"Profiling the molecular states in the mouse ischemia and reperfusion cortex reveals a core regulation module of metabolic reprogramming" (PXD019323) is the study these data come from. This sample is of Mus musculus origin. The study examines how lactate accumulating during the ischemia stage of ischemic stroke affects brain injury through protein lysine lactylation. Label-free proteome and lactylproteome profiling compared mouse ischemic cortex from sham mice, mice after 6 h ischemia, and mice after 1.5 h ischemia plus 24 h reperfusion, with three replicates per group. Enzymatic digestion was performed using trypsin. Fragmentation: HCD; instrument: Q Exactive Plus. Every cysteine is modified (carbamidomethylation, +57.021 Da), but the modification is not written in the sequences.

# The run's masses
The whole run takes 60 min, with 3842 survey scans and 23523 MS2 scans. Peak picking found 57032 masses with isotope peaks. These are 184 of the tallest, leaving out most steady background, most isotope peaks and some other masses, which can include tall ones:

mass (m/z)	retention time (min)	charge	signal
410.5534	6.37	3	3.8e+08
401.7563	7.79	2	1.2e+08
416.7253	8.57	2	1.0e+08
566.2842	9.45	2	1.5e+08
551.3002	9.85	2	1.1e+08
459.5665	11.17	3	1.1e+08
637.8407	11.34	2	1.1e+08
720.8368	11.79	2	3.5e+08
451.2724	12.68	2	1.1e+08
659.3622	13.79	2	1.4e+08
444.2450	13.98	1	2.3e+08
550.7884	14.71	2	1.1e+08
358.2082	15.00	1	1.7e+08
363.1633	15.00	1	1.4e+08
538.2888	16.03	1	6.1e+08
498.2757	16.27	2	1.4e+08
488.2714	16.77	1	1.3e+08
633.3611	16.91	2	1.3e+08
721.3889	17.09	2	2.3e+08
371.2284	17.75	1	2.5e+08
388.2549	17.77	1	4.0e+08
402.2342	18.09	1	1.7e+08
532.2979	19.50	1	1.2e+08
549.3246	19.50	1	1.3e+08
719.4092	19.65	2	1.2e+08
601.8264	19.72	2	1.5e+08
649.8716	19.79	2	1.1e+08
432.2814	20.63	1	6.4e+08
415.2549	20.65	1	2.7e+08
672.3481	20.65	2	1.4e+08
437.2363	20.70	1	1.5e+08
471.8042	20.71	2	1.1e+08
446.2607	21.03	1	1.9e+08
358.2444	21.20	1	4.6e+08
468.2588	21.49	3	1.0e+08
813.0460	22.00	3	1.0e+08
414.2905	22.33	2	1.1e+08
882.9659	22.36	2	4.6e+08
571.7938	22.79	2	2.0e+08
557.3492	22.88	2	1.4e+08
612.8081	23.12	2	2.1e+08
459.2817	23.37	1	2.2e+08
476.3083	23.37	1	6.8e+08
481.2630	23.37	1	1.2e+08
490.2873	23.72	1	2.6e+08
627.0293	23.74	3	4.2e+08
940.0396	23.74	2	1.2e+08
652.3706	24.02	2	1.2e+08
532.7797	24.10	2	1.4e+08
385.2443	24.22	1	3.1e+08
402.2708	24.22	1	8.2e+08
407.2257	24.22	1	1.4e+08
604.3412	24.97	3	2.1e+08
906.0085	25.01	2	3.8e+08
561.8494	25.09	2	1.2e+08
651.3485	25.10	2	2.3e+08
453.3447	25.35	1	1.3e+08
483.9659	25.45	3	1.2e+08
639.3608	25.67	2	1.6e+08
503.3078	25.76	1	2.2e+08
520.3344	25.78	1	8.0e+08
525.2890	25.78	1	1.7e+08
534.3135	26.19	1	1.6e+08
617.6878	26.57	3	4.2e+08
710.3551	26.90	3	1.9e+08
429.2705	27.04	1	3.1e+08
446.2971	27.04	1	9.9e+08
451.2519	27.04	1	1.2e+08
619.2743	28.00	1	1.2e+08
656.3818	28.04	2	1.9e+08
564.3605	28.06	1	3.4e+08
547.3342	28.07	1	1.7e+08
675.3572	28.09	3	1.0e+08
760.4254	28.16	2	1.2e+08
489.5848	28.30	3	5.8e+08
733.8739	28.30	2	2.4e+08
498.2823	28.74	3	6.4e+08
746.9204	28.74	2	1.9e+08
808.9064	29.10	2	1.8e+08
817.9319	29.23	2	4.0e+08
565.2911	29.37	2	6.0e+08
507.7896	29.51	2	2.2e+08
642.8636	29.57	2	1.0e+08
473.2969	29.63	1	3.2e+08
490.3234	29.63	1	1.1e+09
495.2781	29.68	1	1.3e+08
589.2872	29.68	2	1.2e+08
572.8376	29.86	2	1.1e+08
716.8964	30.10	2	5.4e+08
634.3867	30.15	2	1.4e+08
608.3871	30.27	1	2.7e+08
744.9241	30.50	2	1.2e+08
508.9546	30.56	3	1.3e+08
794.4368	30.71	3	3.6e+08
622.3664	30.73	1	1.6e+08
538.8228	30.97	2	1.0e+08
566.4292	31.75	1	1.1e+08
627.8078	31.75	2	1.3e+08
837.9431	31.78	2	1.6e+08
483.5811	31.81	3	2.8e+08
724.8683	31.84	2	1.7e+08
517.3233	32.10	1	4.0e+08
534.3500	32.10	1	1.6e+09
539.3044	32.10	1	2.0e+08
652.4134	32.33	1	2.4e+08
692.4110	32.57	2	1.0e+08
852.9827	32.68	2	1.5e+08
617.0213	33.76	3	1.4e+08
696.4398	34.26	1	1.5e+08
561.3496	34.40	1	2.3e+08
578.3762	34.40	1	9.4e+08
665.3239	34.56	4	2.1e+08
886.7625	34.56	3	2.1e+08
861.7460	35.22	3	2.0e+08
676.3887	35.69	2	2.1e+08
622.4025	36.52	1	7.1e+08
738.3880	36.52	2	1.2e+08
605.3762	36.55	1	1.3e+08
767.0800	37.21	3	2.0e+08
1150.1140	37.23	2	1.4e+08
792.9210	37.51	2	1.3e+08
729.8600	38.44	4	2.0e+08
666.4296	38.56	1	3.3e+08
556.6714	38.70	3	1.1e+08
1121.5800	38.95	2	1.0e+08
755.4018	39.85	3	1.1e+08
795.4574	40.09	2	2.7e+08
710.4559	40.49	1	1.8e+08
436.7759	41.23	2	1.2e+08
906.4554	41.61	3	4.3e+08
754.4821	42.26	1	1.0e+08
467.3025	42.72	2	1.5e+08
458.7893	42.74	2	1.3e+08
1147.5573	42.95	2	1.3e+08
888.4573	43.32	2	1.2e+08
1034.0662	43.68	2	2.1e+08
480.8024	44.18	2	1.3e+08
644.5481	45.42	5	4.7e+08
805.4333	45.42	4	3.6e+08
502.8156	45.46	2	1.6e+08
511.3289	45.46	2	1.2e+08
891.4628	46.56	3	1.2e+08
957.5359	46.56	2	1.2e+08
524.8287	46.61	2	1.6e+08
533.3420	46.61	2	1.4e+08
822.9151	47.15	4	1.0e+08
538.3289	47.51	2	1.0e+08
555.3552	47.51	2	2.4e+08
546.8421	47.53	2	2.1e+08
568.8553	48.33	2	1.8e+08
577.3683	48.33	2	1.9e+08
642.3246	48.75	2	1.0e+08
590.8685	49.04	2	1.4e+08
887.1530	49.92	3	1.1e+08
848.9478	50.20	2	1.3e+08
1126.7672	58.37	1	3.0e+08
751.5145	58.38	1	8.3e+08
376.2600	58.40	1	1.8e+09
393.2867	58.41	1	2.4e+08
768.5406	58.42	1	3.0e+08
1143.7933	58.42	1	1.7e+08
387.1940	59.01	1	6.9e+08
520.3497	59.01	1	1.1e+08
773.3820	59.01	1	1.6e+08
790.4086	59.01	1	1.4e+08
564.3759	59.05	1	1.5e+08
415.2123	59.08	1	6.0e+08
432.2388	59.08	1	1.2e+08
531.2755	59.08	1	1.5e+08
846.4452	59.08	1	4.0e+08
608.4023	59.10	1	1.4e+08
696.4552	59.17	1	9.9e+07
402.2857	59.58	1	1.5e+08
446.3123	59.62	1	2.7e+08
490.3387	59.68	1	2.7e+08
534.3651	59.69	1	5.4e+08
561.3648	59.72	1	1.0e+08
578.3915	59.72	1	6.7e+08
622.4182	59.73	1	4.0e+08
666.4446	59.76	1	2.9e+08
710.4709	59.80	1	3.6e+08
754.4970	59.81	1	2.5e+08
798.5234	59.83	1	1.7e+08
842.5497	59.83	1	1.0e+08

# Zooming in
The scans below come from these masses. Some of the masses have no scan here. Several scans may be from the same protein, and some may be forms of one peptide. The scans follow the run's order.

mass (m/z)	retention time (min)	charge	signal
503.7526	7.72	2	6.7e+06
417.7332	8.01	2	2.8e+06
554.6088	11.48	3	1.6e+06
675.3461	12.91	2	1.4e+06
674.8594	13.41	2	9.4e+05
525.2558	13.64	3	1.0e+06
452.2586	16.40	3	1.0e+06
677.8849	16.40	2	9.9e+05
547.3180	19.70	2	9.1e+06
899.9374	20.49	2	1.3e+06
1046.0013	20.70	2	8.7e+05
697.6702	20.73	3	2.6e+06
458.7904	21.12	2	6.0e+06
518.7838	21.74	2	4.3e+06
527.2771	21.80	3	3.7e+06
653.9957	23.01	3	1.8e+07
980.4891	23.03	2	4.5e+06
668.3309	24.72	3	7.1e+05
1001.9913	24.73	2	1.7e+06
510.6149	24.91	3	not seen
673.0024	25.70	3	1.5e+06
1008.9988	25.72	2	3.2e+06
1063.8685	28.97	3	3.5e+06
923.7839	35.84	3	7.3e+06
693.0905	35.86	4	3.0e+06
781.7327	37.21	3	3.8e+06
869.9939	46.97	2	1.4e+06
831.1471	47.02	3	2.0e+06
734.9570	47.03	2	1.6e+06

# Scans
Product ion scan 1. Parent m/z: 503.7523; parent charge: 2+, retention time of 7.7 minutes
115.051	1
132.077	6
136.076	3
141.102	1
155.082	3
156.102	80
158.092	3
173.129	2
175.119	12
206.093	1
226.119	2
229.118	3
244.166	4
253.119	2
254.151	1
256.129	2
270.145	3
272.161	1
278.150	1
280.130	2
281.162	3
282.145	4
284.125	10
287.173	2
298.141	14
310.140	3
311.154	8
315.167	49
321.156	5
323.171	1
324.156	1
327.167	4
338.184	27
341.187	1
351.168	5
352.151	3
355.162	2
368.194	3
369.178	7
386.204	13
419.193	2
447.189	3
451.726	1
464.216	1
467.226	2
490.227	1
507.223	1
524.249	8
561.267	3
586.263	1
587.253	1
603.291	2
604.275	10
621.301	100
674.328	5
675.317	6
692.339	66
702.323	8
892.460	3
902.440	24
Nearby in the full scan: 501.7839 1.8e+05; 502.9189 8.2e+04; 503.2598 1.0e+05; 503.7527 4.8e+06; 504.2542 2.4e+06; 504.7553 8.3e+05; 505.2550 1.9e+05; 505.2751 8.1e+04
Peaks accounted for: y_1 +R = 175.119, y_2 +Y = 338.184, y_3 +E = 467.226, y_4 +G = 524.249, y_5 +P = 621.301, y_5²⁺ = 311.154, y_6 +A = 692.339, y_7 +K[Lactyl] = 892.460, b_2 +NK[Lactyl] = 315.167, b_3 +A = 386.204, y_1-NH3 = 158.092, y_2-NH3 = 321.156, y_4-NH3 = 507.223, y_5-H2O = 603.291, y_5-NH3 = 604.275, y_6-H2O = 674.328, y_6-NH3 = 675.317, b_2-NH3 = 298.141, b_3-H2O = 368.194, b_3-NH3 = 369.178, a_2 = 287.173, int. PG = 155.082, int. APG = 226.119, int. K[Lactyl]A-CO = 244.166, int. K[Lactyl]A = 272.161, int. PGE = 284.125, int. APGE = 355.162, int. PGEY = 447.189, imm. Y = 136.076
Proposed sequence: NK[Lactyl]APGEYR
Reliability: leaning, 75%

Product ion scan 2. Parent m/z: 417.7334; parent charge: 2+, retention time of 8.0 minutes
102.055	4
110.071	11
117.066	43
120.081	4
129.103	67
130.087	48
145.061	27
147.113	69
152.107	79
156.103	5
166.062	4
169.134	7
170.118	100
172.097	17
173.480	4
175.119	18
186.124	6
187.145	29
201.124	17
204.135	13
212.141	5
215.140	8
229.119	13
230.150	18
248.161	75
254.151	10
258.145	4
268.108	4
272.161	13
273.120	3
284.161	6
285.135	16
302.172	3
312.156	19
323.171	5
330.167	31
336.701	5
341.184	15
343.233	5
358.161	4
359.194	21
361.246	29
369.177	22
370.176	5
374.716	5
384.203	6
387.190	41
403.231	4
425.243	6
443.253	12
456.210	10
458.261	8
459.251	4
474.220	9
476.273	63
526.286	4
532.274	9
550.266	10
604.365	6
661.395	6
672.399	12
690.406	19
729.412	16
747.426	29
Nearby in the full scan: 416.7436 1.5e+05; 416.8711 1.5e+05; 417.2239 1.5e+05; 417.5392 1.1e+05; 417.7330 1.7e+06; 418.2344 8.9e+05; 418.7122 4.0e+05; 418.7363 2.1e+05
Peaks accounted for: y_1 +K = 147.113, y_2 +T = 248.161, y_3 +L = 361.246, y_4 +D = 476.273, y_5 +K[hydroxyisobutyryl] = 690.406, y_6 +G = 747.426, b_2 +SG = 145.061, b_3 +K[hydroxyisobutyryl] = 359.194, b_4 +D = 474.220, y_1-H2O = 129.103, y_1-NH3 = 130.087, y_2-H2O = 230.150, y_3-H2O = 343.233, y_4-H2O = 458.261, y_4-NH3 = 459.251, y_5-H2O = 672.399, y_5-H2O²⁺ = 336.701, y_6-H2O = 729.412, b_3-H2O = 341.184, b_4-H2O = 456.210, a_2 = 117.066, int. LT-CO = 187.145, int. DL-CO = 201.124, int. LT = 215.140, int. DL = 229.119, int. GK[hydroxyisobutyryl] = 272.161, int. K[hydroxyisobutyryl]D-CO = 302.172, int. K[hydroxyisobutyryl]D = 330.167, int. GK[hydroxyisobutyryl]D = 387.190, int. K[hydroxyisobutyryl]DL = 443.253
Proposed sequence: SGK[hydroxyisobutyryl]DLTK
Reliability: fairly confident, 90%

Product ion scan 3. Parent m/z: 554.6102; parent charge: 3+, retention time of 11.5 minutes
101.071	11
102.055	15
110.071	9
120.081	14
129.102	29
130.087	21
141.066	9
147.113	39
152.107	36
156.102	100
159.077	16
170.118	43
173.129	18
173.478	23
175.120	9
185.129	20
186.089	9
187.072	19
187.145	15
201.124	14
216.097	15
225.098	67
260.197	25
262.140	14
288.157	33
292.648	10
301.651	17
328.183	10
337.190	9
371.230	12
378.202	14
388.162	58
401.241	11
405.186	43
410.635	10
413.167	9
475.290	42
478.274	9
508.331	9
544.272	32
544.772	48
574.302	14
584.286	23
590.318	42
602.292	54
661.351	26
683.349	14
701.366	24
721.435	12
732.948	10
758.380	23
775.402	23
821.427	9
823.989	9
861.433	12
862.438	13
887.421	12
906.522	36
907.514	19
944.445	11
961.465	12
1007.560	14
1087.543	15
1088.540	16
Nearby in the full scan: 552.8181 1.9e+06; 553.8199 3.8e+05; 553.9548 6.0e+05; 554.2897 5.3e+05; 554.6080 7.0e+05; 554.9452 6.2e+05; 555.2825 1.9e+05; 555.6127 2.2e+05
Peaks accounted for: y_1 +K = 147.113, y_2 +I = 260.197, y_4 +SQ = 475.290, y_5 +D = 590.318, y_6 +A = 661.351, y_7 +N = 775.402, y_9 +GE = 961.465, b_2 +SH = 225.098, b_3 +Y = 388.162, b_4 +K[hydroxyisobutyryl] = 602.292, b_4²⁺ = 301.651, b_5 +V = 701.366, b_6 +G = 758.380, b_7 +E = 887.421, y_1-H2O = 129.102, y_1-NH3 = 130.087, y_3-NH3 = 371.230, y_9-NH3 = 944.445, b_4-H2O = 584.286, b_4-H2O²⁺ = 292.648, b_5-H2O = 683.349, a_4 = 574.302, int. GE-CO = 159.077, int. NA = 186.089, int. GE = 187.072, int. SQ = 216.097, int. YK[hydroxyisobutyryl] = 378.202, imm. Q = 101.071, imm. E = 102.055, imm. H = 110.071
Proposed sequence: SHYK[hydroxyisobutyryl]VGENADSQIK
Reliability: fairly confident, 90%

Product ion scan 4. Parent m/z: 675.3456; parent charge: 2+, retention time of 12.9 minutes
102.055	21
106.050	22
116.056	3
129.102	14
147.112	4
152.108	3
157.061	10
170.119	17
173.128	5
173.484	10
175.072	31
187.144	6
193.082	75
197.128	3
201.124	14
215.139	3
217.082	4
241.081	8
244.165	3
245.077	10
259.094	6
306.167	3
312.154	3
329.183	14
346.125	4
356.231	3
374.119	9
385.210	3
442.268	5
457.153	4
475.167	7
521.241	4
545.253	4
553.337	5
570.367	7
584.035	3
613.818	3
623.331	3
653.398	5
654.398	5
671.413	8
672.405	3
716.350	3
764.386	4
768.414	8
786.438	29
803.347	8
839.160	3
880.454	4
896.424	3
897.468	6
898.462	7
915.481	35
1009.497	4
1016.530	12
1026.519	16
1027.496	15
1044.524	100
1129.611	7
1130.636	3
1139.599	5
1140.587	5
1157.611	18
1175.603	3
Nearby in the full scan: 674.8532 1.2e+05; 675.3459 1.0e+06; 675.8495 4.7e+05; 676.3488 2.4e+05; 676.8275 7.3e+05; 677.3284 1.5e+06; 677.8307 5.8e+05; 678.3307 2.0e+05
Peaks accounted for: y_1 +S = 106.050, y_2 +S = 193.082, y_3 +I = 306.167, b_3 +KLN = 356.231, b_4 +K[hydroxyisobutyryl] = 570.367, b_5 +T = 671.413, b_6 +D = 786.438, b_7 +E = 915.481, b_8 +E = 1044.524, b_9 +I = 1157.611, y_2-H2O = 175.072, b_4-NH3 = 553.337, b_5-H2O = 653.398, b_6-NH3²⁺ = 385.210, b_7-H2O = 897.468, b_7-NH3 = 898.462, b_8-H2O = 1026.519, b_8-NH3 = 1027.496, b_9-H2O = 1139.599, b_9-NH3 = 1140.587, b_10-H2O²⁺ = 613.818, a_8 = 1016.530, a_9 = 1129.611, int. IS-CO = 173.128, int. IS = 201.124, int. TD = 217.082, int. EE-H2O = 241.081, int. DE = 245.077, int. EE = 259.094, int. NK[hydroxyisobutyryl] = 329.183, int. TDE = 346.125, int. DEE = 374.119, int. LNK[hydroxyisobutyryl] = 442.268, int. TDEE = 475.167, imm. E = 102.055
Proposed sequence: KLNK[hydroxyisobutyryl]TDEEISS
Reliability: fairly confident, 90%

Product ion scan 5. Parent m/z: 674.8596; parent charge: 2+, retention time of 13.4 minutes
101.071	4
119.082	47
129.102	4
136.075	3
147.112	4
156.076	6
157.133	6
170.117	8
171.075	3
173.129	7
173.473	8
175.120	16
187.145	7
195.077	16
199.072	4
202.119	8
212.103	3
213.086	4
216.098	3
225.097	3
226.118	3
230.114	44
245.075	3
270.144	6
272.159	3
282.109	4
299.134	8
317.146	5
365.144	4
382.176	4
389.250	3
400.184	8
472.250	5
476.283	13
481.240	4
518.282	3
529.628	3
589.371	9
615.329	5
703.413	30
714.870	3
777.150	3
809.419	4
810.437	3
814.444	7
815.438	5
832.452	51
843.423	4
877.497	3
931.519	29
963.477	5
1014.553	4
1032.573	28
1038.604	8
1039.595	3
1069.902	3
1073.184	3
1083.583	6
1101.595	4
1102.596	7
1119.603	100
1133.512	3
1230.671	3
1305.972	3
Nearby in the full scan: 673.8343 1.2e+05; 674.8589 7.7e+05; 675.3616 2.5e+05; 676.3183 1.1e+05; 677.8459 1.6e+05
Peaks accounted for: y_1 +R = 175.120, y_2 +K[hydroxyisobutyryl] = 389.250, y_3 +S = 476.283, y_4 +L = 589.371, y_5 +N = 703.413, y_6 +E = 832.452, y_7 +V = 931.519, y_8 +T = 1032.573, y_9 +S = 1119.603, b_2 +TQ = 230.114, b_3 +S = 317.146, y_6-H2O = 814.444, y_6-NH3 = 815.438, y_8-H2O = 1014.553, y_9-H2O = 1101.595, y_10-H2O²⁺ = 615.329, b_2-H2O = 212.103, b_2-NH3 = 213.086, b_3-H2O = 299.134, b_4-H2O = 400.184, a_2 = 202.119, int. QS = 216.098, imm. Q = 101.071
Proposed sequence: TQSTVENLSK[hydroxyisobutyryl]R
Reliability: fairly confident, 90%

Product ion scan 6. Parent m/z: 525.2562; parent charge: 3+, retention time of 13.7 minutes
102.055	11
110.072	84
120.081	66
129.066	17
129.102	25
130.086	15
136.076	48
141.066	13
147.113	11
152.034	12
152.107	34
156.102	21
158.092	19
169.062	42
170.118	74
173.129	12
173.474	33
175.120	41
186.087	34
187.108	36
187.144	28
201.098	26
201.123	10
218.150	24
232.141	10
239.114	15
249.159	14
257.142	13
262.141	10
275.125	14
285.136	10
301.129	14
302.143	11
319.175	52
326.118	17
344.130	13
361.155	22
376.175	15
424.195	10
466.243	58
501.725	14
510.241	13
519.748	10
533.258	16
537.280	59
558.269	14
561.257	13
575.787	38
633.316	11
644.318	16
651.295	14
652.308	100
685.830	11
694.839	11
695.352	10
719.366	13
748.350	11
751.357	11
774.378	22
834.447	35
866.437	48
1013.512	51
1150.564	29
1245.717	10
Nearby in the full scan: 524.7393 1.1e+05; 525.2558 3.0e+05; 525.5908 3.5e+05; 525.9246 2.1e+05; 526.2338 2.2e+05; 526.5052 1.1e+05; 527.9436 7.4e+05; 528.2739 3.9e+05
Peaks accounted for: y_1 +R = 175.120, y_2 +G = 232.141, y_3 +S = 319.175, y_4 +F = 466.243, y_5 +A = 537.280, y_6 +D = 652.308, y_7 +K[hydroxyisobutyryl] = 866.437, y_8 +F = 1013.512, y_9 +H = 1150.564, y_9²⁺ = 575.787, y_10²⁺ +H = 644.318, y_11²⁺ +T = 694.839, b_2 +GQ = 186.087, b_4 +TH = 424.195, b_5 +H = 561.257, y_3-NH3 = 302.143, y_11-H2O²⁺ = 685.830, b_2-NH3 = 169.062, b_8-H2O²⁺ = 510.241, a_2 = 158.092, a_5 = 533.258, int. TH = 239.114, int. HF-CO = 257.142, int. HH = 275.125, int. HF = 285.136, int. THH = 376.175, imm. H = 110.072, imm. F = 120.081
Proposed sequence: GQTHHFK[hydroxyisobutyryl]DAFSGR
Reliability: fairly confident, 90%

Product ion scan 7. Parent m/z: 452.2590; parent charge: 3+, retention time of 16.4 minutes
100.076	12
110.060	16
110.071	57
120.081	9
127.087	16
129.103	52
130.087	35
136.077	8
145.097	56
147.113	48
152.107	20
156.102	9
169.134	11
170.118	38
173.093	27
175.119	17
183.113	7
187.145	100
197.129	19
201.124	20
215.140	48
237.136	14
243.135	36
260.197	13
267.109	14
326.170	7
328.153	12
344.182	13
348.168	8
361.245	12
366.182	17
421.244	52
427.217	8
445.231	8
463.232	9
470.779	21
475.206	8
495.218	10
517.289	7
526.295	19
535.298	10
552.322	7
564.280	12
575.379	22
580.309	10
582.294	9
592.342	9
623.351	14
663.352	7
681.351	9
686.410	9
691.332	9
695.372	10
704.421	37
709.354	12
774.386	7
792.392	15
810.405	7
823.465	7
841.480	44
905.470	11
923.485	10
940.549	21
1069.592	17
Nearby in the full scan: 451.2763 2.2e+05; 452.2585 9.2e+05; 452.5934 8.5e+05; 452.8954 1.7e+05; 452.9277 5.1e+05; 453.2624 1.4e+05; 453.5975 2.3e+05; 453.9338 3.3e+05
Peaks accounted for: y_1 +K = 147.113, y_2 +L = 260.197, y_3 +T = 361.245, y_4 +K[hydroxyisobutyryl] = 575.379, y_5 +E = 704.421, y_6 +H = 841.480, y_6²⁺ = 421.244, y_7 +V = 940.549, y_7²⁺ = 470.779, y_8 +E = 1069.592, y_8²⁺ = 535.298, b_2 +AT = 173.093, y_1-H2O = 129.103, y_1-NH3 = 130.087, y_5-H2O = 686.410, y_6-H2O = 823.465, y_8-H2O²⁺ = 526.295, a_2 = 145.097, int. TI-CO = 187.145, int. TI-H2O = 197.129, int. TI = 215.140, int. VH = 237.136, int. IE = 243.135, int. HE = 267.109, int. EK[hydroxyisobutyryl]-H2O = 326.170, int. EK[hydroxyisobutyryl] = 344.182, int. EK[hydroxyisobutyryl]T-H2O = 427.217, int. EK[hydroxyisobutyryl]T = 445.231, int. EVHE = 495.218, int. VHEK[hydroxyisobutyryl] = 580.309, int. HEK[hydroxyisobutyryl]T = 582.294, imm. H = 110.071
Proposed sequence: ATIEVHEK[hydroxyisobutyryl]TLK
Reliability: fairly confident, 90%

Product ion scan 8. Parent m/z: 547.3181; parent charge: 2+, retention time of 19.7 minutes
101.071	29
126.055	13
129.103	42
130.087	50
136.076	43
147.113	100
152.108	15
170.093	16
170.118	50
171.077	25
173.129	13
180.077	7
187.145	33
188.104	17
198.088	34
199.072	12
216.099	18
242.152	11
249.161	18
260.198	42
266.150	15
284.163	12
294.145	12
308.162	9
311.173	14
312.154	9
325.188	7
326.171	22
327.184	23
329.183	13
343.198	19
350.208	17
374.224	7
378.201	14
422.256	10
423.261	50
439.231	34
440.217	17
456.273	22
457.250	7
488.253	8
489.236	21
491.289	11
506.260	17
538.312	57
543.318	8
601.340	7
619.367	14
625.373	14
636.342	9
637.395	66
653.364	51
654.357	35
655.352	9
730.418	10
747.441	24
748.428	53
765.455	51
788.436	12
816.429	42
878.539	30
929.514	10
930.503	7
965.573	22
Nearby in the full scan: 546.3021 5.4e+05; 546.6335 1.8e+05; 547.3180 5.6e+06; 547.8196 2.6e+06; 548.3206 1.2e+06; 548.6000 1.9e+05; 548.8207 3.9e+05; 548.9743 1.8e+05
Peaks accounted for: y_1 +K = 147.113, y_2 +I = 260.198, y_3 +Y = 423.261, y_4 +K[hydroxyisobutyryl] = 637.395, y_5 +Q = 765.455, y_6 +I = 878.539, y_7 +S = 965.573, b_2 +QS = 216.099, b_3 +I = 329.183, y_1-H2O = 129.103, y_1-NH3 = 130.087, y_5-NH3 = 748.428, b_2-H2O = 198.088, b_2-NH3 = 199.072, b_3-H2O = 311.173, b_3-NH3 = 312.154, b_4-H2O = 439.231, b_4-NH3 = 440.217, b_5-H2O = 653.364, b_5-H2O²⁺ = 327.184, b_6-H2O = 816.429, b_7-H2O = 929.514, b_7-NH3 = 930.503, a_1 = 101.071, a_2 = 188.104, parent-H2O²⁺ = 538.312, int. IQ = 242.152, int. QK[hydroxyisobutyryl] = 343.198, int. K[hydroxyisobutyryl]Y-CO = 350.208, int. K[hydroxyisobutyryl]Y = 378.201, int. K[hydroxyisobutyryl]YI = 491.289, int. QK[hydroxyisobutyryl]Y = 506.260, int. SIQK[hydroxyisobutyryl] = 543.318, imm. Y = 136.076
Proposed sequence: QSIQK[hydroxyisobutyryl]YIK
Reliability: fairly confident, 90%

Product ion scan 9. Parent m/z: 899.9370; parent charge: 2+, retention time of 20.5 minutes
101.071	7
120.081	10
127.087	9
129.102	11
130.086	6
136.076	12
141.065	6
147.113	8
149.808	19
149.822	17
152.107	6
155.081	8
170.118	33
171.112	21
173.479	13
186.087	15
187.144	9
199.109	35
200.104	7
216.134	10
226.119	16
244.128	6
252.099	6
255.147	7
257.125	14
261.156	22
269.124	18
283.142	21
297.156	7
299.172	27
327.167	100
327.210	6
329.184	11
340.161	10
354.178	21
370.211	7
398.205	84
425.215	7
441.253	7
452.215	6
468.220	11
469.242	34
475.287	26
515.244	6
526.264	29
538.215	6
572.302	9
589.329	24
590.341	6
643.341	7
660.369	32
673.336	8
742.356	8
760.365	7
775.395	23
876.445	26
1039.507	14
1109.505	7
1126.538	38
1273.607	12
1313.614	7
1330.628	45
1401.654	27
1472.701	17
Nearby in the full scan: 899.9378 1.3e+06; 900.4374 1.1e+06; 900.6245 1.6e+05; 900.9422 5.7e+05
Peaks accounted for: y_1 +K = 147.113, y_2 +N = 261.156, y_3 +K[hydroxyisobutyryl] = 475.287, y_4 +N = 589.329, y_5 +A = 660.369, y_6 +D = 775.395, y_7 +T = 876.445, y_8 +Y = 1039.507, b_8 = 760.365, y_1-H2O = 129.102, y_1-NH3 = 130.086, y_2-NH3 = 244.128, y_4-NH3 = 572.302, y_5-NH3 = 643.341, b_2-H2O = 141.065, b_3-H2O = 269.124, b_4-H2O = 340.161, b_8-H2O = 742.356, int. APG = 226.119, int. GQA = 257.125, int. QAP = 297.156, int. GQAP = 354.178, int. DANK[hydroxyisobutyryl] = 515.244, imm. Q = 101.071, imm. F = 120.081, imm. Y = 136.076
Proposed sequence: TGQAPGFTYTDANK[hydroxyisobutyryl]NK
Reliability: fairly confident, 90%

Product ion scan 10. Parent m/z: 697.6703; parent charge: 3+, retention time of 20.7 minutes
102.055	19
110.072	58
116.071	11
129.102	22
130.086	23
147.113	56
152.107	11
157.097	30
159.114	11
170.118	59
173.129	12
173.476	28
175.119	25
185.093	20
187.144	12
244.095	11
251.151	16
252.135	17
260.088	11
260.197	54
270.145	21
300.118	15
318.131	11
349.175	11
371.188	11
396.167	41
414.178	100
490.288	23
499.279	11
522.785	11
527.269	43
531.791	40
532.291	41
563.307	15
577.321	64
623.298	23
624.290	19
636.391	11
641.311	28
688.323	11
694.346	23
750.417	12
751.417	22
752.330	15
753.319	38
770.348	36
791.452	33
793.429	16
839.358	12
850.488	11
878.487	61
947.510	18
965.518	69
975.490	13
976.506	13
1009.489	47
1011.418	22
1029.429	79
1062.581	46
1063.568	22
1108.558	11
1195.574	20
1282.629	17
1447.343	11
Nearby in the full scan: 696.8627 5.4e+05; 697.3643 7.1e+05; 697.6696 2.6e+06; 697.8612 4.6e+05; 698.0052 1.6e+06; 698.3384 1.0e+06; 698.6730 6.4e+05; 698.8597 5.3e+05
Peaks accounted for: y_1 +K = 147.113, y_2 +I = 260.197, y_4 +TE = 490.288, y_5 +S = 577.321, y_6 +K[hydroxyisobutyryl] = 791.452, y_7 +S = 878.487, y_8 +S = 965.518, y_9²⁺ +P = 531.791, b_3 +EFH = 414.178, b_5 +LN = 641.311, b_6 +E = 770.348, b_9 +SGD = 1029.429, y_1-H2O = 129.102, y_1-NH3 = 130.086, y_8-H2O = 947.510, y_9-H2O²⁺ = 522.785, b_3-H2O = 396.167, b_5-H2O = 623.298, b_6-NH3 = 753.319, b_9-H2O = 1011.418, a_1 = 102.055, int. PS-CO = 157.097, int. PS = 185.093, int. NE = 244.095, int. HL = 251.151, int. SGD = 260.088, int. DPS = 300.118, int. STE = 318.131, imm. H = 110.072, y_9²⁺ iso1 = 532.291
Proposed sequence: EFHLNESGDPSSK[hydroxyisobutyryl]STEIK
Reliability: fairly confident, 90%

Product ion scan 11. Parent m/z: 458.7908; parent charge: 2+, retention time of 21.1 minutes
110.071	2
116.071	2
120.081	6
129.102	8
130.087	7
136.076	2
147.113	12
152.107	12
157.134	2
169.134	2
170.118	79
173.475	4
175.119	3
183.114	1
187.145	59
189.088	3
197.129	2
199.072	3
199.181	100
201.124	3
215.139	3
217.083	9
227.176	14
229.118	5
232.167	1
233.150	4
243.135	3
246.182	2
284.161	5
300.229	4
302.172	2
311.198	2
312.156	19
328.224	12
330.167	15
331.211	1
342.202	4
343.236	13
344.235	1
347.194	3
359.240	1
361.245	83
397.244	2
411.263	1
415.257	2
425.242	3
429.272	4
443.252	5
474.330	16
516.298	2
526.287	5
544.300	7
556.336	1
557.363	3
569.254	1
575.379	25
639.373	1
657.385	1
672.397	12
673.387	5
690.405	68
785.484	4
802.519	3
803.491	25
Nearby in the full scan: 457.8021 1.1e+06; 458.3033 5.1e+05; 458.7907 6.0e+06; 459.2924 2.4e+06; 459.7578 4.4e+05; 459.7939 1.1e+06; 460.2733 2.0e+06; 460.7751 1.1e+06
Peaks accounted for: y_1 +K = 147.113, y_2 +K[hydroxyisobutyryl] = 361.245, y_3 +L = 474.330, y_4 +T = 575.379, y_5 +D = 690.405, y_6 +L = 803.491, b_2 +LL = 227.176, b_3 +D = 342.202, b_4 +T = 443.252, b_5 +L = 556.336, y_1-H2O = 129.102, y_1-NH3 = 130.087, y_2-H2O = 343.236, y_4-H2O = 557.363, y_5-H2O = 672.397, y_6-H2O = 785.484, b_4-H2O = 425.242, a_2 = 199.181, a_4 = 415.257, int. TL-CO = 187.145, int. DT-CO = 189.088, int. TL-H2O = 197.129, int. DT-H2O = 199.072, int. LD-CO = 201.124, int. TL = 215.139, int. DT = 217.083, int. LD = 229.118, int. LK[hydroxyisobutyryl]-CO = 300.229, int. LDT-H2O = 312.156, int. LK[hydroxyisobutyryl] = 328.224, int. LDT = 330.167, int. TLK[hydroxyisobutyryl]-H2O = 411.263, int. TLK[hydroxyisobutyryl] = 429.272, int. DTLK[hydroxyisobutyryl] = 544.300
Proposed sequence: LLDTLK[hydroxyisobutyryl]K
Reliability: fairly confident, 90%

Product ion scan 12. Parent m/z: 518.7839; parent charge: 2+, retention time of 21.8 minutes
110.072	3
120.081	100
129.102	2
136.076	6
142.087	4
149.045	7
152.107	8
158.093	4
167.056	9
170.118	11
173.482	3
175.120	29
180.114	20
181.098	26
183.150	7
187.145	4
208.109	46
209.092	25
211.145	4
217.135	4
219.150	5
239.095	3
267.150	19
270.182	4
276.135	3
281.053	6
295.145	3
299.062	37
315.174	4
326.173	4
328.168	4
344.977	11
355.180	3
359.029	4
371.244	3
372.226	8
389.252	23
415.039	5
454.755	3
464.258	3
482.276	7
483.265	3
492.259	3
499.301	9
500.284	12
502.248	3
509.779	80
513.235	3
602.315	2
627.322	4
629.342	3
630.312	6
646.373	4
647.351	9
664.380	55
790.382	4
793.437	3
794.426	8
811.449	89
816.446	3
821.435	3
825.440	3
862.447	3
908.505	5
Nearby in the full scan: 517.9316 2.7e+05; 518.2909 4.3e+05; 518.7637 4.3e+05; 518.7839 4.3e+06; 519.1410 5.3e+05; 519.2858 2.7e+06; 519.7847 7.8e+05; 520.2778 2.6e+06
Peaks accounted for: y_1 +R = 175.120, y_2 +K[hydroxyisobutyryl] = 389.252, y_4 +FQ = 664.380, y_5 +F = 811.449, y_6 +P = 908.505, y_6²⁺ = 454.755, b_6 = 862.447, y_1-NH3 = 158.093, y_2-H2O = 371.244, y_2-NH3 = 372.226, y_3-H2O = 499.301, y_3-NH3 = 500.284, y_4-H2O = 646.373, y_4-NH3 = 647.351, y_5-NH3 = 794.426, b_2-H2O = 208.109, b_2-NH3 = 209.092, b_3-H2O = 355.180, b_4-H2O = 502.248, b_5-H2O = 630.312, parent-H2O²⁺ = 509.779, int. FF-CO = 267.150, int. FQ = 276.135, int. FF = 295.145, imm. F = 120.081
Proposed sequence: QPFFQK[hydroxyisobutyryl]R
Reliability: fairly confident, 90%

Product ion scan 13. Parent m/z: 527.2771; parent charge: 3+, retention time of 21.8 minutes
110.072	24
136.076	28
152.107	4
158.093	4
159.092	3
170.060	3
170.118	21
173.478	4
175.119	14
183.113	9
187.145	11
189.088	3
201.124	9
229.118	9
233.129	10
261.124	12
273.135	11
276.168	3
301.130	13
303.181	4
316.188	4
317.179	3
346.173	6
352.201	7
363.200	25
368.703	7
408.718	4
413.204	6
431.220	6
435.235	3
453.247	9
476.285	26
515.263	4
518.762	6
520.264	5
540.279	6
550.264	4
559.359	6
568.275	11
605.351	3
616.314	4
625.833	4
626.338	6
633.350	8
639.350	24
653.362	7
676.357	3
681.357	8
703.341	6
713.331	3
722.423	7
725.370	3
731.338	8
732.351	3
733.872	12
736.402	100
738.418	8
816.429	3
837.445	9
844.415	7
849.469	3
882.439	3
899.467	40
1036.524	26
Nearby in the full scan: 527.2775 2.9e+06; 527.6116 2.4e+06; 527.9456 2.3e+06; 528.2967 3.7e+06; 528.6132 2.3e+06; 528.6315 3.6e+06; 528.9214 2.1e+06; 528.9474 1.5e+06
Peaks accounted for: y_1 +R = 175.119, y_2 +T = 276.168, y_3 +S = 363.200, y_4 +I = 476.285, y_5 +Y = 639.350, y_6 +P = 736.402, y_6²⁺ = 368.703, y_7 +Y = 899.467, y_8 +H = 1036.524, y_8²⁺ = 518.762, y_9²⁺ +K[hydroxyisobutyryl] = 625.833, y_10²⁺ +T = 676.357, y_11²⁺ +D = 733.872, b_2 +LD = 229.118, b_5 +TK[hydroxyisobutyryl]H = 681.357, b_6 +Y = 844.415, y_1-NH3 = 158.093, y_3-NH3 = 346.173, y_7-NH3 = 882.439, a_2 = 201.124, a_5 = 653.362, a_6 = 816.429, int. ST = 189.088, int. YP-CO = 233.129, int. YP = 261.124, int. HY-CO = 273.135, int. HY = 301.130, int. TK[hydroxyisobutyryl] = 316.188, int. K[hydroxyisobutyryl]H = 352.201, int. TK[hydroxyisobutyryl]H-H2O = 435.235, int. TK[hydroxyisobutyryl]H = 453.247, int. K[hydroxyisobutyryl]HY = 515.263, int. DTK[hydroxyisobutyryl]H = 568.275, int. TK[hydroxyisobutyryl]HY = 616.314, imm. H = 110.072, imm. Y = 136.076, y_9²⁺ iso1 = 626.338
Proposed sequence: LDTK[hydroxyisobutyryl]HYPYISTR
Reliability: fairly confident, 90%

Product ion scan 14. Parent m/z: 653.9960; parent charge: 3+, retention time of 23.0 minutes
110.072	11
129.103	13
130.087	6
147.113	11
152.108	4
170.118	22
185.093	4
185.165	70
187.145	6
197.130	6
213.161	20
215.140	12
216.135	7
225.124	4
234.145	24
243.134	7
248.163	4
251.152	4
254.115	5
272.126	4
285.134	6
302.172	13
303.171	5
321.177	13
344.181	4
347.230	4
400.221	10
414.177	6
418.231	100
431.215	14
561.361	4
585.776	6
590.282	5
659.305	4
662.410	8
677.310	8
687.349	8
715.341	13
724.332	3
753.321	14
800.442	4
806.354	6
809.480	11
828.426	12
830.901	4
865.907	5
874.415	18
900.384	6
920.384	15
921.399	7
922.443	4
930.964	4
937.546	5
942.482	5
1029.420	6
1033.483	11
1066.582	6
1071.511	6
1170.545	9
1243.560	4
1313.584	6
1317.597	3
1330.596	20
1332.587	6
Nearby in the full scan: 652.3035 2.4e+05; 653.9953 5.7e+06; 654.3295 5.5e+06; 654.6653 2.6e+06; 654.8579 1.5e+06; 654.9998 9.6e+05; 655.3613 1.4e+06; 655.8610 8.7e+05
Peaks accounted for: y_1 +K = 147.113, y_2 +S = 234.145, y_3 +S = 321.177, y_4 +P = 418.231, y_6 +GD = 590.282, y_7 +S = 677.310, y_8 +E = 806.354, y_10 +LN = 1033.483, y_11 +H = 1170.545, y_11²⁺ = 585.776, y_12 +F = 1317.597, y_12²⁺ = 659.305, y_14²⁺ +K[hydroxyisobutyryl]E = 830.901, y_15²⁺ +S = 874.415, y_16²⁺ +L = 930.964, b_2 +VL = 213.161, y_1-H2O = 129.103, y_1-NH3 = 130.087, y_2-H2O = 216.135, y_3-H2O = 303.171, y_4-H2O = 400.221, y_15-NH3²⁺ = 865.907, y_16-NH3²⁺ = 922.443, a_2 = 185.165, int. PS = 185.093, int. HL = 251.152, int. PSS-H2O = 254.115, int. PSS = 272.126, int. FH = 285.134, int. SK[hydroxyisobutyryl] = 302.172, int. K[hydroxyisobutyryl]E = 344.181, int. EFH = 414.177, int. SK[hydroxyisobutyryl]E = 431.215, imm. H = 110.072
Proposed sequence: VLSK[hydroxyisobutyryl]EFHLNESGDPSSK
Reliability: fairly confident, 90%

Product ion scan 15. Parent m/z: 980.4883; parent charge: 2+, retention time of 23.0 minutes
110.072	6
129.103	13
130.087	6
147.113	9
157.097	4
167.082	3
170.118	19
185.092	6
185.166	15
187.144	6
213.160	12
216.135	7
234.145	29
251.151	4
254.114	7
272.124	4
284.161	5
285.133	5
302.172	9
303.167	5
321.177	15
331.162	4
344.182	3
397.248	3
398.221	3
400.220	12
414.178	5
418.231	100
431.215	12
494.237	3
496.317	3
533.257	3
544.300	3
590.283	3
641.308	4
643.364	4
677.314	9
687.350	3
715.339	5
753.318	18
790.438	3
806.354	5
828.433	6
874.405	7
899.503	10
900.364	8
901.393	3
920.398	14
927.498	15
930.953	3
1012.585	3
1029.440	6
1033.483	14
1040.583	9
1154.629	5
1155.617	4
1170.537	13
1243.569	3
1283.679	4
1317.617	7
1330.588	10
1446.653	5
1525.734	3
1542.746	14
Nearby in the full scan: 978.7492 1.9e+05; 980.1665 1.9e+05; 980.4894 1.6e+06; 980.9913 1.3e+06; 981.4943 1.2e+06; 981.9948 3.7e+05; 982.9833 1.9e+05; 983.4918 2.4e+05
Same neutral mass as scan 14, in a different charge state and at about the same time. The peaks in common include that scan's y_6, y_7, y_8, y_10, y_11, y_12, y_15²⁺ and y_16²⁺.
Peaks accounted for: y_1 +K = 147.113, y_2 +S = 234.145, y_3 +S = 321.177, y_4 +P = 418.231, y_5 +D = 533.257, y_6 +G = 590.283, y_7 +S = 677.314, y_8 +E = 806.354, y_9 +N = 920.398, y_10 +L = 1033.483, y_11 +H = 1170.537, y_12 +F = 1317.617, y_13 +E = 1446.653, y_15²⁺ +SK[hydroxyisobutyryl] = 874.405, y_16²⁺ +L = 930.953, b_2 +VL = 213.160, b_5 +SK[hydroxyisobutyryl]E = 643.364, b_6 +F = 790.438, b_7 +H = 927.498, b_8 +L = 1040.583, b_9 +N = 1154.629, b_10 +E = 1283.679, b_13 +SGD = 1542.746, y_1-H2O = 129.103, y_1-NH3 = 130.087, y_2-H2O = 216.135, y_3-H2O = 303.167, y_4-H2O = 400.220, b_4-H2O = 496.317, b_13-NH3 = 1525.734, a_2 = 185.166, a_7 = 899.503, a_8 = 1012.585, int. PS-CO = 157.097, int. PS-H2O = 167.082, int. PS = 185.092, int. HL = 251.151, int. PSS-H2O = 254.114, int. PSS = 272.124, int. SK[hydroxyisobutyryl]-H2O = 284.161, int. FH = 285.133, int. SK[hydroxyisobutyryl] = 302.172, int. K[hydroxyisobutyryl]E = 344.182, int. FHL = 398.221, int. EFH = 414.178, int. SK[hydroxyisobutyryl]E = 431.215, int. HLNE = 494.237, int. LSK[hydroxyisobutyryl]E = 544.300, imm. H = 110.072
Proposed sequence: VLSK[hydroxyisobutyryl]EFHLNESGDPSSK
Reliability: fairly confident, 90%

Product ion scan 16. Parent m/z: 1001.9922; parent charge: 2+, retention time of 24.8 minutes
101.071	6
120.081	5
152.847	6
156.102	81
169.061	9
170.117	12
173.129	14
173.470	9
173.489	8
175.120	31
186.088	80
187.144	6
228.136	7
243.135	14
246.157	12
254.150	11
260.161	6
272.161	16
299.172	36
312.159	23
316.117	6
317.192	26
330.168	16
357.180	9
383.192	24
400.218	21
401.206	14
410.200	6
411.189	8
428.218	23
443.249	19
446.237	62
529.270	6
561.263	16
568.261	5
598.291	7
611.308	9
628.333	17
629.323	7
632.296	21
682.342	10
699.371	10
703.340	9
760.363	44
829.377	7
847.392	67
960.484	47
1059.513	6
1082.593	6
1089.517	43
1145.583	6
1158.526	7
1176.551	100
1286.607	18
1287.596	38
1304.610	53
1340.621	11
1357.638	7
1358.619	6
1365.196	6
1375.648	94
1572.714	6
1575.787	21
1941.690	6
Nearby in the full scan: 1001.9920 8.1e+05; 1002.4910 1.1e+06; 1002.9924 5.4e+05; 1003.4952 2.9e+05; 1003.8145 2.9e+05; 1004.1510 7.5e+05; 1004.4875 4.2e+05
Peaks accounted for: y_1 +R = 175.120, y_2 +A = 246.157, y_3 +A = 317.192, y_4 +E = 446.237, y_5 +D = 561.263, y_6 +A = 632.296, y_7 +A = 703.340, y_8 +G = 760.363, y_9 +S = 847.392, y_10 +L = 960.484, y_11 +E = 1089.517, y_12 +S = 1176.551, y_13 +Q = 1304.610, y_14 +A = 1375.648, b_2 +AN = 186.088, b_3 +L = 299.172, b_4 +E = 428.218, b_5 +K[Lactyl] = 628.333, b_6 +A = 699.371, y_9-H2O = 829.377, y_13-H2O = 1286.607, y_13-NH3 = 1287.596, y_14-H2O = 1357.638, y_14-NH3 = 1358.619, b_2-NH3 = 169.061, b_4-H2O = 410.200, b_4-NH3 = 411.189, b_5-NH3 = 611.308, b_6-NH3 = 682.342, a_4 = 400.218, int. NL = 228.136, int. LE = 243.135, int. K[Lactyl]A = 272.161, int. EK[Lactyl]-H2O = 312.159, int. ADE = 316.117, int. EK[Lactyl] = 330.168, int. NLE = 357.180, int. EK[Lactyl]A-H2O = 383.192, int. EK[Lactyl]A = 401.206, int. LEK[Lactyl] = 443.249, imm. Q = 101.071
Proposed sequence: ANLEK[Lactyl]AQSELSGAADEAAR
Reliability: fairly confident, 90%

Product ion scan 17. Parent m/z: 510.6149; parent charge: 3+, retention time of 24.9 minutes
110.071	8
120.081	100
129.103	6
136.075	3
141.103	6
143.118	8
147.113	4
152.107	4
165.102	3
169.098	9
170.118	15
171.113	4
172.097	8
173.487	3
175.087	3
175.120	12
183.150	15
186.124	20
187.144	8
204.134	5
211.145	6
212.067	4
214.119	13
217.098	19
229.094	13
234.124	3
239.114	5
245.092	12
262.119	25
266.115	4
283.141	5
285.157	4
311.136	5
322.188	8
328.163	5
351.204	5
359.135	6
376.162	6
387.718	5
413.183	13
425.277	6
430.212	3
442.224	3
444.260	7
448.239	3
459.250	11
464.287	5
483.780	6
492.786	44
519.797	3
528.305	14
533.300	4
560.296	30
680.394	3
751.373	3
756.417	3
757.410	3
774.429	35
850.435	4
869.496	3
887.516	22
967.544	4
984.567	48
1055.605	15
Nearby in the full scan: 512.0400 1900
Peaks accounted for: y_1 +R = 175.120, y_2 +F = 322.188, y_3 +H = 459.250, y_4 +T = 560.296, y_5 +K[hydroxyisobutyryl] = 774.429, y_5²⁺ = 387.718, y_6 +L = 887.516, y_6²⁺ = 444.260, y_7 +P = 984.567, y_7²⁺ = 492.786, y_8 +A = 1055.605, y_8²⁺ = 528.305, b_2 +FN = 262.119, b_3 +N = 376.162, y_3-NH3 = 442.224, y_6-H2O = 869.496, y_7-NH3 = 967.544, y_7-H2O²⁺ = 483.780, y_8-NH3²⁺ = 519.797, b_2-NH3 = 245.092, b_3-NH3 = 359.135, a_2 = 234.124, int. AP-CO = 141.103, int. VA-CO = 143.118, int. AP = 169.098, int. VA = 171.113, int. PL-CO = 183.150, int. NV-CO = 186.124, int. PL = 211.145, int. NV = 214.119, int. NN = 229.094, int. TH = 239.114, int. NVA = 285.157, int. NNV = 328.163, int. PLK[hydroxyisobutyryl] = 425.277, imm. H = 110.071, imm. F = 120.081
Proposed sequence: FNNVAPLK[hydroxyisobutyryl]THFR
Reliability: fairly confident, 90%

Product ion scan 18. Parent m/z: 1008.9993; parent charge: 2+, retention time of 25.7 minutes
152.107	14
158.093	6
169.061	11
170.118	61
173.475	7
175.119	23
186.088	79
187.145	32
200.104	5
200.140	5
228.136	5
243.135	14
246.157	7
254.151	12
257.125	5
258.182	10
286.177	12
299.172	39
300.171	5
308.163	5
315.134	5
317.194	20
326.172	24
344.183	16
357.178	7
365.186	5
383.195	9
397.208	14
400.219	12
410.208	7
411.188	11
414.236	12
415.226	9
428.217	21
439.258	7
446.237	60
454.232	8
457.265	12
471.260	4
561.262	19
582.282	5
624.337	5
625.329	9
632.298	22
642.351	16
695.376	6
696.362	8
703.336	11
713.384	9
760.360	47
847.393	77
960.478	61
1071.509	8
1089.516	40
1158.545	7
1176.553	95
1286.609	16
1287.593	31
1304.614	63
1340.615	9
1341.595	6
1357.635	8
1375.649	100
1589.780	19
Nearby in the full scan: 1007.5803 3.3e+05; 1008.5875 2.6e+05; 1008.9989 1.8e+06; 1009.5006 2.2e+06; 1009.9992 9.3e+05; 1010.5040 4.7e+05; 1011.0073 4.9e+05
Against scan 16, this peptide measures about 14.01 Da heavier. Shared peaks include that scan's y_7, y_8, y_9, y_10, y_11, y_12, y_13 and y_14. Shifted by that mass: scan 16's b_5 to 642.351, b_6 to 713.384.
Peaks accounted for: y_1 +R = 175.119, y_2 +A = 246.157, y_3 +A = 317.194, y_4 +E = 446.237, y_5 +D = 561.262, y_6 +A = 632.298, y_7 +A = 703.336, y_8 +G = 760.360, y_9 +S = 847.393, y_10 +L = 960.478, y_11 +E = 1089.516, y_12 +S = 1176.553, y_13 +Q = 1304.614, y_14 +A = 1375.649, y_15 +K[hydroxyisobutyryl] = 1589.780, b_2 +AN = 186.088, b_3 +L = 299.172, b_4 +E = 428.217, b_5 +K[hydroxyisobutyryl] = 642.351, b_6 +A = 713.384, y_3-NH3 = 300.171, y_11-H2O = 1071.509, y_12-H2O = 1158.545, y_13-H2O = 1286.609, y_13-NH3 = 1287.593, y_14-H2O = 1357.635, b_2-NH3 = 169.061, b_4-H2O = 410.208, b_4-NH3 = 411.188, b_5-H2O = 624.337, b_6-H2O = 695.376, b_6-NH3 = 696.362, a_2 = 158.093, a_4 = 400.219, int. AQ = 200.104, int. NL-CO = 200.140, int. NL = 228.136, int. LE = 243.135, int. K[hydroxyisobutyryl]A-CO = 258.182, int. K[hydroxyisobutyryl]A = 286.177, int. EK[hydroxyisobutyryl]-H2O = 326.172, int. EK[hydroxyisobutyryl] = 344.183, int. NLE = 357.178, int. K[hydroxyisobutyryl]AQ = 414.236, int. LEK[hydroxyisobutyryl]-H2O = 439.258, int. LEK[hydroxyisobutyryl] = 457.265
Proposed sequence: ANLEK[hydroxyisobutyryl]AQSELSGAADEAAR
Reliability: fairly confident, 90%

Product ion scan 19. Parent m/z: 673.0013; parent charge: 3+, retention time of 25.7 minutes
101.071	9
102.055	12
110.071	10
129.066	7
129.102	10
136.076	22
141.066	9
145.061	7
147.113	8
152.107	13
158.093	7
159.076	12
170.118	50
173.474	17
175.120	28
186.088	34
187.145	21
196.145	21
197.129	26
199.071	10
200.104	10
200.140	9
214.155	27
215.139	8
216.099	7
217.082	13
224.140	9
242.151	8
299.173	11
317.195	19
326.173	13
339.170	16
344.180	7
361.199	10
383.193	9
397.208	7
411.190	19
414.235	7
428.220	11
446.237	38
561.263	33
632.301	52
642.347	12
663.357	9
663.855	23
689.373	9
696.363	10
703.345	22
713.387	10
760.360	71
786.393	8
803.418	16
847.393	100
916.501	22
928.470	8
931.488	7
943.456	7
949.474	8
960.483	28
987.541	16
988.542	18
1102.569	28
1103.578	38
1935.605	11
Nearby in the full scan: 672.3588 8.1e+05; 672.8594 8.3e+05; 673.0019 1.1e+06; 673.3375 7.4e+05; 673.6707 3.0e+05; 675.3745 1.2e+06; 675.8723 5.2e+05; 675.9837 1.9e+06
Same neutral mass as scan 18, at another charge and at about the same time. Shared peaks include scan 18's y_3, y_4, y_5, y_6, y_7, y_8, y_9 and y_10.
Peaks accounted for: y_1 +R = 175.120, y_3 +AA = 317.195, y_4 +E = 446.237, y_5 +D = 561.263, y_6 +A = 632.301, y_7 +A = 703.345, y_8 +G = 760.360, y_9 +S = 847.393, y_10 +L = 960.483, b_2 +AN = 186.088, b_3 +L = 299.173, b_4 +E = 428.220, b_5 +K[hydroxyisobutyryl] = 642.347, b_6 +A = 713.387, b_8 +QS = 928.470, b_15²⁺ = 786.393, y_10-NH3 = 943.456, b_4-NH3 = 411.190, b_6-NH3 = 696.363, a_2 = 158.093, int. GA = 129.066, int. SG = 145.061, int. SE-H2O = 199.071, int. AQ = 200.104, int. QS = 216.099, int. SE = 217.082, int. K[hydroxyisobutyryl]AQ = 414.235, imm. Q = 101.071, imm. E = 102.055
Proposed sequence: ANLEK[hydroxyisobutyryl]AQSELSGAADEAAR
Reliability: fairly confident, 90%

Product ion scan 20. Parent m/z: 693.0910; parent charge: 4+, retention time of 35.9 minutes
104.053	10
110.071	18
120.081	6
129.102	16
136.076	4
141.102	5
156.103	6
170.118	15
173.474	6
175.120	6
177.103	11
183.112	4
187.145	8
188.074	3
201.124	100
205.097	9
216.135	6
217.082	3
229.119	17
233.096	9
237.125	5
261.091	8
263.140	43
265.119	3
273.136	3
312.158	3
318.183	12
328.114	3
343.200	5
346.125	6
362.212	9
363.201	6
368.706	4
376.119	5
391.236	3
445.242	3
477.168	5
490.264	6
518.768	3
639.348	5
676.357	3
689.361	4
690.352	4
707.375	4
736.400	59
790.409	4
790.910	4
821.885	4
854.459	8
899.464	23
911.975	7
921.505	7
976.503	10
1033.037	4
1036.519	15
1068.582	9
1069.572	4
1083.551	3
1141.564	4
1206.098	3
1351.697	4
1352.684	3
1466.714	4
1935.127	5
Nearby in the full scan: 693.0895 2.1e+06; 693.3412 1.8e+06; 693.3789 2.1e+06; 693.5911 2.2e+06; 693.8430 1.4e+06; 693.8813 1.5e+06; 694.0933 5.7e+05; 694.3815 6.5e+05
Relative to scan 13, this peptide measures about 1189.53 Da heavier. Shared peaks include scan 13's y_3, y_5, y_6, y_6²⁺, y_7, y_8, y_8²⁺ and y_10²⁺.
Peaks accounted for: y_1 +R = 175.120, y_3 +ST = 363.201, y_5 +YI = 639.348, y_6 +P = 736.400, y_6²⁺ = 368.706, y_7 +Y = 899.464, y_8 +H = 1036.519, y_8²⁺ = 518.768, y_10 +TK[hydroxyisobutyryl] = 1351.697, y_10²⁺ = 676.357, y_11 +D = 1466.714, y_12²⁺ +L = 790.409, y_13²⁺ +K = 854.459, y_14²⁺ +D = 911.975, y_15²⁺ +E = 976.503, y_16²⁺ +I = 1033.037, y_17²⁺ +T = 1083.551, b_2 +DI = 229.119, a_2 = 201.124, int. DT = 217.082, int. ME-CO = 233.096, int. ME = 261.091, int. EDT-H2O = 328.114, int. EDT = 346.125, int. MED = 376.119, int. MEDT = 477.168, imm. M = 104.053, imm. H = 110.071, imm. Y = 136.076, y_12²⁺ iso1 = 790.910
Proposed sequence: DIMEDTIEDKLDTK[hydroxyisobutyryl]HYPYISTR
Reliability: fairly confident, 85%

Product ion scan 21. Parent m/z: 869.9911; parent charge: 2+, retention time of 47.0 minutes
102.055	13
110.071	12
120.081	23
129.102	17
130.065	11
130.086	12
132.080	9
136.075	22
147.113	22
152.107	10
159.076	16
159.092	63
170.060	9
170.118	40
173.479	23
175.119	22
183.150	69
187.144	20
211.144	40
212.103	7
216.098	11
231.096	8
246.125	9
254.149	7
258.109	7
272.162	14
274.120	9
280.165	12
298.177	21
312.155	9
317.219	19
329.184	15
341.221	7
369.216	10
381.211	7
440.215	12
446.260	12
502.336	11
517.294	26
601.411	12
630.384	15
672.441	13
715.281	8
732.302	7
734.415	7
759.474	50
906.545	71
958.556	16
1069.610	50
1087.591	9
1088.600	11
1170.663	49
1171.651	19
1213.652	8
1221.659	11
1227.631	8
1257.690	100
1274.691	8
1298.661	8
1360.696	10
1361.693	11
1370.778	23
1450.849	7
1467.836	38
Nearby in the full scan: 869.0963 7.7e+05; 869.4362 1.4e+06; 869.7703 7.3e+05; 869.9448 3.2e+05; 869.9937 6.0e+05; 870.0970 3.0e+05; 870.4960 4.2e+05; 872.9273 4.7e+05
Peaks accounted for: y_1 +R = 175.119, y_3 +K[hydroxyisobutyryl]L = 502.336, y_4 +V = 601.411, y_5 +A = 672.441, y_6 +S = 759.474, y_7 +F = 906.545, y_8 +Y = 1069.610, y_9 +T = 1170.663, y_10 +S = 1257.690, y_11 +L = 1370.778, y_12 +P = 1467.836, y_12²⁺ = 734.415, b_2 +TG = 159.076, b_3 +L = 272.162, b_4 +P = 369.216, b_3-H2O = 254.149, a_4 = 341.221, int. LP-CO = 183.150, int. LP = 211.144, int. PLS-H2O = 280.165, int. PLS = 298.177, imm. F = 120.081, imm. Y = 136.075
Proposed sequence: TGLPLSTYFSAVK[hydroxyisobutyryl]LR
Reliability: fairly confident, 90%

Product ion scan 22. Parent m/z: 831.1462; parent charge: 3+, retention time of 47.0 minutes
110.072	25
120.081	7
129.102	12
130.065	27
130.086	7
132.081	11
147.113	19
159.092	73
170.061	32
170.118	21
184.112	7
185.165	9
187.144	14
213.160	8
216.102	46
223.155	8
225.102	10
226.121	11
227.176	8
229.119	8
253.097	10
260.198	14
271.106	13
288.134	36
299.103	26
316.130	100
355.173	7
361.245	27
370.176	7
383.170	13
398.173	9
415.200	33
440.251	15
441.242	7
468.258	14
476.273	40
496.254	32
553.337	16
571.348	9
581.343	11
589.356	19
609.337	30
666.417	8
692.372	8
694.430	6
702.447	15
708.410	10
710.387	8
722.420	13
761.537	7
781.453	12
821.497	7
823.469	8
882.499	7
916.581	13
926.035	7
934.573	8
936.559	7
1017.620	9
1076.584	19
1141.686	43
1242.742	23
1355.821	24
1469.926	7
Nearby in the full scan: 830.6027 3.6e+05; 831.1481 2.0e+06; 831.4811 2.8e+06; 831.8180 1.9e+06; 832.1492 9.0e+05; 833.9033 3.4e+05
Peaks accounted for: y_1 +K = 147.113, y_2 +L = 260.198, y_3 +T = 361.245, y_4 +D = 476.273, y_5 +L = 589.356, y_6 +L = 702.447, y_7 +K[hydroxyisobutyryl] = 916.581, y_9 +PQ = 1141.686, y_9²⁺ = 571.348, y_10 +T = 1242.742, y_11 +L = 1355.821, y_16²⁺ = 926.035, b_2 +WE = 316.130, b_3 +V = 415.200, y_1-H2O = 129.102, y_1-NH3 = 130.086, a_2 = 288.134, int. VL-CO = 185.165, int. VL = 213.160, int. PQ = 226.121, int. LI = 227.176, int. EV = 229.119, int. GSTH = 383.170, int. PQK[hydroxyisobutyryl] = 440.251, int. PQK[hydroxyisobutyryl]L = 553.337, int. PQK[hydroxyisobutyryl]LL = 666.417, int. PQK[hydroxyisobutyryl]LLD = 781.453, imm. H = 110.072, imm. W = 159.092
Proposed sequence: WEVLIGSTHILTPQK[hydroxyisobutyryl]LLDTLK
Reliability: fairly confident, 90%

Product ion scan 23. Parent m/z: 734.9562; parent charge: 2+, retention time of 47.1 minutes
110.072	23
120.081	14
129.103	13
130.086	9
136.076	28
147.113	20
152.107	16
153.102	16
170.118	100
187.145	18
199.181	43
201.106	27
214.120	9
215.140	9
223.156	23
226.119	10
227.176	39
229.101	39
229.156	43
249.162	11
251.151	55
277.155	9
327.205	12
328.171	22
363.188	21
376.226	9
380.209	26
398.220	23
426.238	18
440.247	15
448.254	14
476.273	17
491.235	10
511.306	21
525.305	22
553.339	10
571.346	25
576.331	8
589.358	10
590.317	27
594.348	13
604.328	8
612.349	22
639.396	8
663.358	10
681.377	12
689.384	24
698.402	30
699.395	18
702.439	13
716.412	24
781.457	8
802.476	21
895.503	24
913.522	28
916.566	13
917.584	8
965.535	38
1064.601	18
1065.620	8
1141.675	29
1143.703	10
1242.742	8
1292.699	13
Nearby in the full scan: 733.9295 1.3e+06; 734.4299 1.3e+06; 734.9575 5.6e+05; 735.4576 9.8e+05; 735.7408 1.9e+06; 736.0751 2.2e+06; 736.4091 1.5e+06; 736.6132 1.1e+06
Against scan 22, this peptide measures about 1022.52 Da lighter. The two peak together, so the shorter may have broken off the longer in the ion source. Shared peaks include that scan's y_1, y_4, y_5, y_6, y_7, y_9, y_9²⁺ and y_10.
Peaks accounted for: y_1 +K = 147.113, y_4 +DTL = 476.273, y_5 +L = 589.358, y_6 +L = 702.439, y_7 +K[hydroxyisobutyryl] = 916.566, y_9 +PQ = 1141.675, y_9²⁺ = 571.346, y_10 +T = 1242.742, b_2 +IL = 227.176, b_5 +TPQ = 553.339, y_1-H2O = 129.103, y_1-NH3 = 130.086, a_2 = 199.181
Proposed sequence: ILTPQK[hydroxyisobutyryl]LLDTLK
Reliability: fairly confident, 90%

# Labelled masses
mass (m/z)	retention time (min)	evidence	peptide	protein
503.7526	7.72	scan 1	NK[Lactyl]APGEYR (uncertain)	Stxbp1, if the peptide is right
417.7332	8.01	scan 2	SGK[hydroxyisobutyryl]DLTK	Set
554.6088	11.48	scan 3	SHYK[hydroxyisobutyryl]VGENADSQIK	H1-0
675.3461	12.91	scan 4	KLNK[hydroxyisobutyryl]TDEEISS	Stxbp1
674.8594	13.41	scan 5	TQSTVENLSK[hydroxyisobutyryl]R	Gk
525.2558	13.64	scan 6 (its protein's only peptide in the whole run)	GQTHHFK[hydroxyisobutyryl]DAFSGR	Slc7a11 (rests on one peptide)
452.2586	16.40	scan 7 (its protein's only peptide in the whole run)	ATIEVHEK[hydroxyisobutyryl]TLK	Chl1 (rests on one peptide)
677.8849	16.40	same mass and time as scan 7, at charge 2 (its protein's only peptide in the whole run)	ATIEVHEK[hydroxyisobutyryl]TLK	Chl1 (rests on one peptide)
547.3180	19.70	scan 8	QSIQK[hydroxyisobutyryl]YIK	H1-0
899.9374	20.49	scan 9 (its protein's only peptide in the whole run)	TGQAPGFTYTDANK[hydroxyisobutyryl]NK	CYCS of Equus caballus, a contaminant (rests on one peptide)
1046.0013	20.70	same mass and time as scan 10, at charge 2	EFHLNESGDPSSK[hydroxyisobutyryl]STEIK	Set
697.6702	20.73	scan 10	EFHLNESGDPSSK[hydroxyisobutyryl]STEIK	Set
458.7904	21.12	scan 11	LLDTLK[hydroxyisobutyryl]K	Stxbp1
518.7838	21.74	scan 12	QPFFQK[hydroxyisobutyryl]R	Set
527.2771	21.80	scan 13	LDTK[hydroxyisobutyryl]HYPYISTR	Stxbp1
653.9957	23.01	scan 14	VLSK[hydroxyisobutyryl]EFHLNESGDPSSK	Set
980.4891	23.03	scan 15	VLSK[hydroxyisobutyryl]EFHLNESGDPSSK	Set
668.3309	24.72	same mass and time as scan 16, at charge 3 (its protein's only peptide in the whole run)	ANLEK[Lactyl]AQSELSGAADEAAR	Atp5f1d (rests on one peptide)
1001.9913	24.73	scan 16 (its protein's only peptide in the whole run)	ANLEK[Lactyl]AQSELSGAADEAAR	Atp5f1d (rests on one peptide)
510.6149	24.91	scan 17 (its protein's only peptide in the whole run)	FNNVAPLK[hydroxyisobutyryl]THFR	Cntnap1 (rests on one peptide)
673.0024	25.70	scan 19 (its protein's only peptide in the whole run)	ANLEK[hydroxyisobutyryl]AQSELSGAADEAAR	Atp5f1d (rests on one peptide)
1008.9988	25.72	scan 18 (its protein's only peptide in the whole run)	ANLEK[hydroxyisobutyryl]AQSELSGAADEAAR	Atp5f1d (rests on one peptide)
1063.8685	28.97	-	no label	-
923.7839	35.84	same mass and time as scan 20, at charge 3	DIMEDTIEDKLDTK[hydroxyisobutyryl]HYPYISTR	Stxbp1
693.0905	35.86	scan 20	DIMEDTIEDKLDTK[hydroxyisobutyryl]HYPYISTR	Stxbp1
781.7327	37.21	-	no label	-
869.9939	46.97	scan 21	TGLPLSTYFSAVK[hydroxyisobutyryl]LR	Gk (or a close relative)
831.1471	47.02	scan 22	WEVLIGSTHILTPQK[hydroxyisobutyryl]LLDTLK	Stxbp1
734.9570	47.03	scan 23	ILTPQK[hydroxyisobutyryl]LLDTLK	Stxbp1

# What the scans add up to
- Scans 2, 10, 12, 14 and 15: 4 peptides of Protein SET (Set, Q9EQU5). These scans cover residues 77-83, 150-171 and 174-180 of its 289 residues.
- Scans 3 and 8: 2 peptides of Histone H1.0 (H1-0, P10922). These scans cover residues 48-69 of its 194 residues.
- Scans 4, 11, 13, 20, 22 and 23: 6 peptides of Syntaxin-binding protein 1 (Stxbp1, O08599). These scans cover residues 484-505 and 563-594 of its 594 residues. Scan 1 may belong here too.
- Scans 5 and 21: 2 peptides of Glycerol kinase (Gk, Q64516). These scans cover residues 119-129 and 141-155 of its 559 residues. 1 of the peptides could also come from a close relative.